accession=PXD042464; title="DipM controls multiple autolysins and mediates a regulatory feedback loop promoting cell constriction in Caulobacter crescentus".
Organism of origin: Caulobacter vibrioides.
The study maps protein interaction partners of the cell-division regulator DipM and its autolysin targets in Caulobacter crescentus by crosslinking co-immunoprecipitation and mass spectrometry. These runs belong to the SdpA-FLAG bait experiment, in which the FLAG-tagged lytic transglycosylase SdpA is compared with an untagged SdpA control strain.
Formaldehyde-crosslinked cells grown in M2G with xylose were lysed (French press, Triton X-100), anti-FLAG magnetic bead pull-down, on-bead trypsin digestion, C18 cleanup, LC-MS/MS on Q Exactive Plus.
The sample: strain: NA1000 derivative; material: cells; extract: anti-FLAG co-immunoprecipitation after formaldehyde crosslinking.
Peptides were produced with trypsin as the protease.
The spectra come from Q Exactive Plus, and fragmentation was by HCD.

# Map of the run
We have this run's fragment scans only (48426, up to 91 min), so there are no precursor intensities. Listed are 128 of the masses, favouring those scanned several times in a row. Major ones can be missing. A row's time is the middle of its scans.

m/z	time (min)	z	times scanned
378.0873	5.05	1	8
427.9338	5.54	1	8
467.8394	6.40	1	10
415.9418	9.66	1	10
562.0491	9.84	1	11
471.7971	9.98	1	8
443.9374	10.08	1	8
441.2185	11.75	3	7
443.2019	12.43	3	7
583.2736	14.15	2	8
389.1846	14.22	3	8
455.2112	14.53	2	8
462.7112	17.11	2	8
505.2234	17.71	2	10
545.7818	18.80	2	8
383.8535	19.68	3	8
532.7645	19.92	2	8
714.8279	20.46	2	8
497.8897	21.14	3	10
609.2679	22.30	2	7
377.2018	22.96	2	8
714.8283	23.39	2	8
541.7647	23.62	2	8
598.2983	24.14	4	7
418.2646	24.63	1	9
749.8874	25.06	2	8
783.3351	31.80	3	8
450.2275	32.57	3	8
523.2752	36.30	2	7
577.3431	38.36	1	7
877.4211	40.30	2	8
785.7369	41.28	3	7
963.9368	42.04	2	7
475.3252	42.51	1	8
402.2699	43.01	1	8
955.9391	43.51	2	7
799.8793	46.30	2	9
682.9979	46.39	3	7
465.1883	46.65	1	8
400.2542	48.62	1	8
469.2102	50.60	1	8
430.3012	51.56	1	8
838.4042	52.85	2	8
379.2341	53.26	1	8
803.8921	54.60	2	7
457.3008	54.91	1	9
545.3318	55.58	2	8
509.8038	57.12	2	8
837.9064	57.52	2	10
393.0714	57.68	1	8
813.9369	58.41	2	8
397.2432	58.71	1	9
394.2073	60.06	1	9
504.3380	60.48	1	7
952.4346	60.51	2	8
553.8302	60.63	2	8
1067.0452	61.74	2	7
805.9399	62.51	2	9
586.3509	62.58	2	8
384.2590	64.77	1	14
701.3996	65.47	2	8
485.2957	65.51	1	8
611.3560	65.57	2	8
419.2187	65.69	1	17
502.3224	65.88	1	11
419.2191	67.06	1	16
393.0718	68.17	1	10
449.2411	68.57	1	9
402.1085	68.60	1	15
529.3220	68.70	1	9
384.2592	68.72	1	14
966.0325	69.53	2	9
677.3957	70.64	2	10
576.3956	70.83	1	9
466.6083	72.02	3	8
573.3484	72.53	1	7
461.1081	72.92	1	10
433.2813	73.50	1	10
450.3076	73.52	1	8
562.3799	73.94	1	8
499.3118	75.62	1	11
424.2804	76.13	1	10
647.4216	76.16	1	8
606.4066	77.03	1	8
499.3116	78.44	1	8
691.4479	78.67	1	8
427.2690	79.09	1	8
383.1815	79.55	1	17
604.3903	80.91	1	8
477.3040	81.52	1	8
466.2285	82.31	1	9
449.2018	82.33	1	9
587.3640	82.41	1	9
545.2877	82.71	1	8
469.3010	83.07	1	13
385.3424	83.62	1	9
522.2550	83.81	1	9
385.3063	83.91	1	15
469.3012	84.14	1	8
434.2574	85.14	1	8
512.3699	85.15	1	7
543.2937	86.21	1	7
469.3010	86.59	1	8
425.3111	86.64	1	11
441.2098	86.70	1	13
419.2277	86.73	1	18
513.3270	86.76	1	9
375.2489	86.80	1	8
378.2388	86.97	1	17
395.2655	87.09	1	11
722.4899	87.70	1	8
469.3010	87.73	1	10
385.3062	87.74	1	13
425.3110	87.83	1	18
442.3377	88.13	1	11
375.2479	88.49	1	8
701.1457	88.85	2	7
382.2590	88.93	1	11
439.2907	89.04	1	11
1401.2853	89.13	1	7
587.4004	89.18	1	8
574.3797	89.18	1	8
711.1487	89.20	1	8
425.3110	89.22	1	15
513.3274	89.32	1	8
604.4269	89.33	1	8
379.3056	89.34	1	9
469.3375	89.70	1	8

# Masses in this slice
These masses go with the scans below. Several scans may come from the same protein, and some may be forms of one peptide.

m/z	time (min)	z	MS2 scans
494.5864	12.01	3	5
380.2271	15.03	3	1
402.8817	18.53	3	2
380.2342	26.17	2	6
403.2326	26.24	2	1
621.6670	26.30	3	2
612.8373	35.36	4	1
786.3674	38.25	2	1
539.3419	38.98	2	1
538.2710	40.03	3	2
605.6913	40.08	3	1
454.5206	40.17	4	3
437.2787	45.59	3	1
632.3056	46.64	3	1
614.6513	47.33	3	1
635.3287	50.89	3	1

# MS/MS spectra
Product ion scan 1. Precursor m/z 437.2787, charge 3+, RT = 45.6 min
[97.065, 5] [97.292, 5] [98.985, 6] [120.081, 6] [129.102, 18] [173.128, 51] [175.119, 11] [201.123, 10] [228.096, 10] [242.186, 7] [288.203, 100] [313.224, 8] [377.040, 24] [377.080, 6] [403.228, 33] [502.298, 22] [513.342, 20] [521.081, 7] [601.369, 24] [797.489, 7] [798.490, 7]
Identified fragments: 173.128 is a2 | 175.119 is y1 | 201.123 is b2 | 242.186 is int(LK) | 288.203 is y2 | 313.224 is int(LKA) | 403.228 is y3 | 502.298 is y4 | 513.342 is b5 | 601.369 is y5 | 797.489 is y7 | 798.490 is y7 isotope
Shortlist:
  SLLKAPVVVDLR, confident, 99%
Protein: UDP-glucose 6-dehydrogenase (CCNA_02465, A0A0H3C9U8)

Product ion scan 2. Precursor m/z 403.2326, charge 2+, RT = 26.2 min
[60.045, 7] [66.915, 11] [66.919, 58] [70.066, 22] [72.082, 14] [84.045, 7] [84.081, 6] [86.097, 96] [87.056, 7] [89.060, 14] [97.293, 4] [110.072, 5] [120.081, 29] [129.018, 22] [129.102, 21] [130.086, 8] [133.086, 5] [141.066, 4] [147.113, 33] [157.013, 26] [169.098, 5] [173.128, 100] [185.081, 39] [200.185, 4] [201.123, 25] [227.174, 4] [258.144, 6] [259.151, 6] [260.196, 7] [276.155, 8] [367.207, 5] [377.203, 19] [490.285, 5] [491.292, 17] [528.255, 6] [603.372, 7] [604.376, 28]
Identified fragments: 84.045 is immonium E-H2O | 84.081 is immonium K-NH3 | 129.102 is y1-H2O | 130.086 is y1-NH3 | 147.113 is y1 | 258.144 is y2-H2O | 276.155 is y2
Shortlist:
  KKAMAEK, possible, 50%
Protein: UDP-glucose 6-dehydrogenase (CCNA_02465, A0A0H3C9U8), if the peptide is right

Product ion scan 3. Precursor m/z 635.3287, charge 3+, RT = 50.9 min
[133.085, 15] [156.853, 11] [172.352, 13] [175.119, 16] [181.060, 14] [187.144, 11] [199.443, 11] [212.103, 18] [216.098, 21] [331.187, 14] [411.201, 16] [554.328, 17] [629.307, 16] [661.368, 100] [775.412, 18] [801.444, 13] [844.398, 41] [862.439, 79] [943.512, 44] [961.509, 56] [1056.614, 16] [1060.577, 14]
Identified fragments: 175.119 is y1 | 212.103 is int(NP) | 216.098 is b2 | 331.187 is y5^2 | 411.201 is int(PNAQ) | 629.307 is int(PNAQFA) | 661.368 is y5 | 775.412 is y6 | 844.398 is b8 | 862.439 is y7 | 961.509 is y8 | 1060.577 is y9
Shortlist:
  TNPNAQFAVVSNPEFLR, probable, 90%
Protein: a variant or close relative of UDP-glucose 6-dehydrogenase (CCNA_02465, A0A0H3C9U8)

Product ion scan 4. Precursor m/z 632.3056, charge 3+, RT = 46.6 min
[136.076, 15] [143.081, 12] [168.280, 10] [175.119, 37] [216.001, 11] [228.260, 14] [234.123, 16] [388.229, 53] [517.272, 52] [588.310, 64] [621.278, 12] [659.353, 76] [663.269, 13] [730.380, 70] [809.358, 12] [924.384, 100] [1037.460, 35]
Identified fragments: 143.081 is int(AA) | 175.119 is y1 | 234.123 is a2 | 388.229 is y4 | 517.272 is y5 | 588.310 is y6 | 659.353 is y7 | 730.380 is y8 | 809.358 is b6 | 924.384 is b7 | 1037.460 is b8
Shortlist:
  NFDRFEDLQAAAEAAAR, confident, 99%
Protein: DNA ligase (ligA, B8H5Y7)

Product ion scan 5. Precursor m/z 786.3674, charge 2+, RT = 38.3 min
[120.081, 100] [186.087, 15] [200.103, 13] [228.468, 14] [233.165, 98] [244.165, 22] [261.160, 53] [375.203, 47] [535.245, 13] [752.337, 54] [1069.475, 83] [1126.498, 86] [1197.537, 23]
Identified fragments: 120.081 is immonium F | 186.087 is int(NA) | 233.165 is a2 | 244.165 is y2 | 261.160 is b2 | 375.203 is b3 | 535.245 is y10^2 | 752.337 is y7 | 1069.475 is y10 | 1126.498 is y11 | 1197.537 is y12
Shortlist:
  FLNAGPGYGGSC[Carbamidomethyl]FPK, probable, 90%
Protein: UDP-glucose 6-dehydrogenase (CCNA_02465, A0A0H3C9U8)

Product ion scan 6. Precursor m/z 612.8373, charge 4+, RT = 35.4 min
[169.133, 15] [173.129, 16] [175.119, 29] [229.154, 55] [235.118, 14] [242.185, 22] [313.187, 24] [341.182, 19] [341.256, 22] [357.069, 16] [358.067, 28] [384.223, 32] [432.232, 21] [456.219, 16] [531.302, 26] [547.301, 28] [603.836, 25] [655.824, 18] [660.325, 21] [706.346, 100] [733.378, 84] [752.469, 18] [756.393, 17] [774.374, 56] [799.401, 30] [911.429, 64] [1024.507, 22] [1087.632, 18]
Identified fragments: 175.119 is y1 | 242.185 is b2 | 313.187 is int(VGGV) | 456.219 is y8^2 | 655.824 is y12^2 | 660.325 is y6 | 706.346 is y13^2 | 752.469 is b8 | 774.374 is y7 | 799.401 is y15^2 | 911.429 is y8 | 1024.507 is y9
Shortlist:
  LKPVTVGGVSVTNATLHNGDEIAR, probable, 90%
Protein: DNA ligase (ligA, B8H5Y7)

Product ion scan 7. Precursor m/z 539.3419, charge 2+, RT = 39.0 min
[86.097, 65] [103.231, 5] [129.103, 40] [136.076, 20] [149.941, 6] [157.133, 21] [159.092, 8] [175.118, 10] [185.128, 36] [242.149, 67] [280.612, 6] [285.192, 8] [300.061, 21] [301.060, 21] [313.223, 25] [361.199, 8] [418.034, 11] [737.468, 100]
Identified fragments: 86.097 is immonium L/I | 157.133 is a2 | 175.118 is y1 | 185.128 is b2 | 242.149 is b3 | 285.192 is y5^2 | 737.468 is y7
Shortlist:
  LAGVPAPVVVR, confident, 99%
Protein: DNA mismatch repair protein MutS (mutS, Q9AC54)

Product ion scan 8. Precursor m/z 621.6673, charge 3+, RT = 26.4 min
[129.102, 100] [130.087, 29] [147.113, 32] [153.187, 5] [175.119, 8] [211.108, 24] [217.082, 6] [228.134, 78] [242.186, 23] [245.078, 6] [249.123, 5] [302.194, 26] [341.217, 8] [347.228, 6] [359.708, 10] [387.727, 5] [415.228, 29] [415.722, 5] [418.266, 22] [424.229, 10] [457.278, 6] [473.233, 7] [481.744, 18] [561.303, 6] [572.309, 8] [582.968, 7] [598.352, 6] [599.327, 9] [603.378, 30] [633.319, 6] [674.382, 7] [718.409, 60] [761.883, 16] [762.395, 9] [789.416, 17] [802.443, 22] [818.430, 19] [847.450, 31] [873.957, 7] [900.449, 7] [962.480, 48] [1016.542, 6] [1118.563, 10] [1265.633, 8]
Identified fragments: -
Shortlist: no reliable match

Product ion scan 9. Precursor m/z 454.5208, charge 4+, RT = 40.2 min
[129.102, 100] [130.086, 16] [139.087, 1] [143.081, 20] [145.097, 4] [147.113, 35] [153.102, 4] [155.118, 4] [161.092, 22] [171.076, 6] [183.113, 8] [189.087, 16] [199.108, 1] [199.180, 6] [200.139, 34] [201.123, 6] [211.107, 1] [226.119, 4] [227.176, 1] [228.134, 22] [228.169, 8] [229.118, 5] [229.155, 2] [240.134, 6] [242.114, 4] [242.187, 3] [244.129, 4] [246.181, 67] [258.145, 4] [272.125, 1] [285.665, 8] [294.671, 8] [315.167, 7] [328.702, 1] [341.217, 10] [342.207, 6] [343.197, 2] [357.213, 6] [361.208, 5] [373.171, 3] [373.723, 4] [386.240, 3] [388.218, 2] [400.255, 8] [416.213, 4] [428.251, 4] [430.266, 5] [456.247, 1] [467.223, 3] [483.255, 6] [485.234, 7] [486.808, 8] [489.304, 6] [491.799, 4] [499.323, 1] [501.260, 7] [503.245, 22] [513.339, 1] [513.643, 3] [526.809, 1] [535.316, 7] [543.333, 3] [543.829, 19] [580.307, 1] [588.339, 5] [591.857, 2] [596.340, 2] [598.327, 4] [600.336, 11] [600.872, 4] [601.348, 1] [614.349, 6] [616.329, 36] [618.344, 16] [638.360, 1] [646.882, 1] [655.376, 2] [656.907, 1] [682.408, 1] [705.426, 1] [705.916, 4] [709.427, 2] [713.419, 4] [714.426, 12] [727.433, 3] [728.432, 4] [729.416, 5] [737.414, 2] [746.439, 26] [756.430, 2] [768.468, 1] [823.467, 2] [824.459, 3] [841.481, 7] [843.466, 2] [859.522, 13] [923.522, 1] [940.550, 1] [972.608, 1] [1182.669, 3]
Identified fragments: 430.266 is b8^2 | 486.808 is b9^2 | 535.316 is b10-NH3^2 | 543.829 is b10^2 | 859.522 is b8 | 972.608 is b9
Shortlist:
  [Acetyl]-RPKPVAAPINALADLAR, possible, 40%
Protein: WecE-family pyridoxal phosphate-dependent enzyme (CCNA_03291, A0A0H3CCR7), if the peptide is right

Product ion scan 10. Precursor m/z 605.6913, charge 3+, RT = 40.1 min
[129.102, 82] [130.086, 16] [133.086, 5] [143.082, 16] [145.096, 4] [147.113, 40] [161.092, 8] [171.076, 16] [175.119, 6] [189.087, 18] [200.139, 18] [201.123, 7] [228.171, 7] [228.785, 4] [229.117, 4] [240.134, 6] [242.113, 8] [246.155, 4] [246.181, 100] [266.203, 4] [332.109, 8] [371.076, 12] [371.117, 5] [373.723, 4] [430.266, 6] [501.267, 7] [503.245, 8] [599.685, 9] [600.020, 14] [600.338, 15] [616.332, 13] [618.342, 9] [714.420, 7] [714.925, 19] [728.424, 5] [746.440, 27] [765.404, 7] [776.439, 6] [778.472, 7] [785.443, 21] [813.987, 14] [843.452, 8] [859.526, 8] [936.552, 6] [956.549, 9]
Identified fragments: 175.119 is y1 | 246.155 is y2 | 430.266 is b8^2 | 599.685 is p-H2O^3 | 600.020 is p-NH3^3 | 776.439 is b15-H2O^2 | 843.452 is y8 | 859.526 is b8 | 956.549 is y9
Shortlist:
  [Acetyl]-RPKPVAAPINALADLAR, probable, 90%
Protein: WecE-family pyridoxal phosphate-dependent enzyme (CCNA_03291, A0A0H3CCR7)

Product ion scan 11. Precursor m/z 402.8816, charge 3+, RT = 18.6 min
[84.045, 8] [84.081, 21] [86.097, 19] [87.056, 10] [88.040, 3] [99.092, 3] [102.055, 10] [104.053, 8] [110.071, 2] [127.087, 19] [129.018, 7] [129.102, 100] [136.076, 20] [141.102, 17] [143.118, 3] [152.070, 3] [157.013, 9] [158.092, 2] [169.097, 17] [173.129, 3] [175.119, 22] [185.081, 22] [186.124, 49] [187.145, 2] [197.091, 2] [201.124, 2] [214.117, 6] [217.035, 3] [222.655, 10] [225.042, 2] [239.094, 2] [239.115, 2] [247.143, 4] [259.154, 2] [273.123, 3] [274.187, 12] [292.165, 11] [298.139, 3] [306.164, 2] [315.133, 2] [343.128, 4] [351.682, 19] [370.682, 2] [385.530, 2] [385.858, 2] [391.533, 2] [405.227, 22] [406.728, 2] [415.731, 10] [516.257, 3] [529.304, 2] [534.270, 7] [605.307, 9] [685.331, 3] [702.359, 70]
Identified fragments: 84.045 is immonium E-H2O | 84.081 is immonium K-NH3 | 87.056 is a1 | 102.055 is immonium E | 104.053 is immonium M | 136.076 is immonium Y | 141.102 is int(PA-CO) | 158.092 is y1-NH3 | 169.097 is int(PA) | 175.119 is y1 | 186.124 is a2 | 197.091 is b2-NH3 | 214.117 is b2 | 274.187 is y2 | 292.165 is int(YK) | 298.139 is int(PAE) | 351.682 is y6^2 | 405.227 is y3 | 406.728 is y7-H2O^2 | 415.731 is y7^2 | 516.257 is y4-H2O | 534.270 is y4 | 605.307 is y5 | 685.331 is y6-NH3 | 702.359 is y6
Shortlist:
  NVYKPAEMVR, confident, 99%
Protein: UDP-glucose 6-dehydrogenase (CCNA_02465, A0A0H3C9U8)

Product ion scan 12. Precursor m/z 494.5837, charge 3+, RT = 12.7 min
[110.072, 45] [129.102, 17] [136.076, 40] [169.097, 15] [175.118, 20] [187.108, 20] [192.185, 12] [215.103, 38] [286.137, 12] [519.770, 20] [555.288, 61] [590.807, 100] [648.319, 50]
Identified fragments: 169.097 is b2-H2O | 175.118 is y1 | 187.108 is b2 | 648.319 is y6
Shortlist:
  SVEASFGRSGDLTR, possible, 40%
Protein: Conserved hypothetical membrane protein (CCNA_00605, A0A0H3C669), if the peptide is right

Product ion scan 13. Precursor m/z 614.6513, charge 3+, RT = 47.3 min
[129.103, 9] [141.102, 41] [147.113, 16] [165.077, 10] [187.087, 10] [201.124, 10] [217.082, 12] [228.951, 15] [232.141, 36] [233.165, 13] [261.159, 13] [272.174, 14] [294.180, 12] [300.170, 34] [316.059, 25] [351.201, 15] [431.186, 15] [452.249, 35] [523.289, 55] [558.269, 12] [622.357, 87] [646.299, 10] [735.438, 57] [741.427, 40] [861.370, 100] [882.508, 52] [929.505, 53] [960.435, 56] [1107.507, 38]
Identified fragments: 129.103 is y1-H2O | 147.113 is y1 | 217.082 is int(SE) | 233.165 is int(FL-CO) | 261.159 is int(FL) | 294.180 is y2 | 351.201 is y3 | 431.186 is b8^2 | 452.249 is y4 | 523.289 is y5 | 558.269 is b5 | 622.357 is y6 | 735.438 is y7 | 861.370 is b8 | 882.508 is y8 | 960.435 is b9 | 1107.507 is b10
Shortlist:
  ASRQDSSEVFLVATGFK, confident, 99%
Protein: Ribosomal RNA large subunit methyltransferase E (rlmE, Q9A7V4)

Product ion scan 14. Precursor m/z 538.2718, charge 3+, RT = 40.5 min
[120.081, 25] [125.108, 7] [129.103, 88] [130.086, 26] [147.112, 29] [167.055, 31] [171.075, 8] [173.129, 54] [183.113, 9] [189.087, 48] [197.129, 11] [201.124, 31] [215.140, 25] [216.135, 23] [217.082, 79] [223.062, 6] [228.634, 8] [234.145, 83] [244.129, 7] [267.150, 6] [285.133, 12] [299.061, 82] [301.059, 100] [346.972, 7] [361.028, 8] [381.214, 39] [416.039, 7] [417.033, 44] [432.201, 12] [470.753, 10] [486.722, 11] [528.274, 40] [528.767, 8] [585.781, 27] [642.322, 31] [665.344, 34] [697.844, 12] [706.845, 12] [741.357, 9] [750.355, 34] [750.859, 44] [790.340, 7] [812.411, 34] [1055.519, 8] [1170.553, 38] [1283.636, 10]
Identified fragments: 120.081 is immonium F | 129.103 is y1-H2O | 130.086 is y1-NH3 | 147.112 is y1 | 173.129 is a2 | 183.113 is b2-H2O | 189.087 is int(SE-CO) | 201.124 is b2 | 216.135 is y2-H2O | 217.082 is int(SE) | 234.145 is y2 | 244.129 is int(DK) | 285.133 is int(FH) | 381.214 is y3 | 432.201 is int(FHF) | 470.753 is y7^2 | 528.274 is y4 | 585.781 is y9^2 | 642.322 is y10^2 | 665.344 is y5 | 697.844 is y11-H2O^2 | 706.845 is y11^2 | 741.357 is y12-H2O^2 | 750.355 is y12^2 | 750.859 is y12^2 isotope | 812.411 is y6 | 1055.519 is y8 | 1170.553 is y9 | 1283.636 is y10
Shortlist:
  ISEIDDKFHFFSK, confident, 99%
Protein: Ribosomal RNA large subunit methyltransferase E (rlmE, Q9A7V4)

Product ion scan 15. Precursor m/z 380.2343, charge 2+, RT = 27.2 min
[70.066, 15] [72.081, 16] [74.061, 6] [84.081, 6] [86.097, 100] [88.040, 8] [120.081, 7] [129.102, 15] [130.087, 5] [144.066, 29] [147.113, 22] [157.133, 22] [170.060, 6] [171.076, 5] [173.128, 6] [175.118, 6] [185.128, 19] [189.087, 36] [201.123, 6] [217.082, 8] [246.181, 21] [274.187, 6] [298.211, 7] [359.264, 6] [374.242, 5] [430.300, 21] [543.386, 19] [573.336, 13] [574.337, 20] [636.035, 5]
Identified fragments: 72.081 is immonium V | 74.061 is immonium T | 84.081 is immonium K-NH3 | 86.097 is immonium L/I | 88.040 is a1 | 129.102 is y1-H2O | 130.087 is y1-NH3 | 147.113 is y1 | 157.133 is int(IA-CO) | 185.128 is int(IA) | 189.087 is a2 | 217.082 is b2 | 246.181 is y2 | 298.211 is int(IAL) | 359.264 is y3 | 430.300 is y4 | 543.386 is y5
Shortlist:
  DTIALVK, confident, 99%
Protein: UDP-glucose 6-dehydrogenase (CCNA_02465, A0A0H3C9U8)

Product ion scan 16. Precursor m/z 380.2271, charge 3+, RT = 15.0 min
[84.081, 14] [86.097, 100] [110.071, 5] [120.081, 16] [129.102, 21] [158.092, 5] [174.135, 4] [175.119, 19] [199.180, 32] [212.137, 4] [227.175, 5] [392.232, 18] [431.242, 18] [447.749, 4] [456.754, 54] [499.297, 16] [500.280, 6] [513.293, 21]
Identified fragments: 86.097 is immonium L/I | 158.092 is y1-NH3 | 175.119 is y1 | 199.180 is a2 | 227.175 is b2 | 392.232 is y8^2 | 447.749 is y9-H2O^2 | 456.754 is y9^2 | 499.297 is y5 | 513.293 is y10^2
Shortlist:
  LIEAGRPVAGR, confident, 99%
Protein: Beta-lactamase (CCNA_00611, A0A0H3C672)

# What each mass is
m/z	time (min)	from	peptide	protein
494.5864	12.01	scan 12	SVEASFGRSGDLTR (only a guess)	Conserved hypothetical membrane protein (A0A0H3C669), if the peptide is right
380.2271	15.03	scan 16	LIEAGRPVAGR	Beta-lactamase (A0A0H3C672)
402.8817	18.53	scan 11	NVYKPAEMVR	UDP-glucose 6-dehydrogenase (A0A0H3C9U8)
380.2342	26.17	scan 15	DTIALVK	UDP-glucose 6-dehydrogenase (A0A0H3C9U8)
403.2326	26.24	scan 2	KKAMAEK (uncertain)	UDP-glucose 6-dehydrogenase (A0A0H3C9U8), if the peptide is right
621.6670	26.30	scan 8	unlabelled	-
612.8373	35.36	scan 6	LKPVTVGGVSVTNATLHNGDEIAR	ligA
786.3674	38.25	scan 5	FLNAGPGYGGSC[Carbamidomethyl]FPK	UDP-glucose 6-dehydrogenase (A0A0H3C9U8)
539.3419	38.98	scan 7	LAGVPAPVVVR	mutS
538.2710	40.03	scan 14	ISEIDDKFHFFSK	rlmE
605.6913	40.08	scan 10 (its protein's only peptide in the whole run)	[Acetyl]-RPKPVAAPINALADLAR	WecE-family pyridoxal phosphate-dependent enzyme (A0A0H3CCR7) (rests on one peptide)
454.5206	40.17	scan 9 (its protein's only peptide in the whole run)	[Acetyl]-RPKPVAAPINALADLAR (only a guess)	WecE-family pyridoxal phosphate-dependent enzyme (A0A0H3CCR7), if the peptide is right (rests on one peptide)
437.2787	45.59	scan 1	SLLKAPVVVDLR	UDP-glucose 6-dehydrogenase (A0A0H3C9U8)
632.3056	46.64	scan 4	NFDRFEDLQAAAEAAAR	ligA
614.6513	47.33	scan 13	ASRQDSSEVFLVATGFK	rlmE
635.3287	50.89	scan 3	TNPNAQFAVVSNPEFLR	a variant or close relative of UDP-glucose 6-dehydrogenase (A0A0H3C9U8)

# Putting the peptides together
- Scans 1, 3, 5, 11 and 15: 5 peptides of UDP-glucose 6-dehydrogenase (CCNA_02465, A0A0H3C9U8) or of its close relatives. Scan 2 may belong here too.
- Scans 4 and 6: 2 peptides of DNA ligase (ligA, B8H5Y7). These scans cover residues 355-378 and 555-571 of its 783 residues.
- Scans 13 and 14: 2 peptides of Ribosomal RNA large subunit methyltransferase E (rlmE, Q9A7V4). These scans cover residues 58-70 and 208-224 of its 226 residues.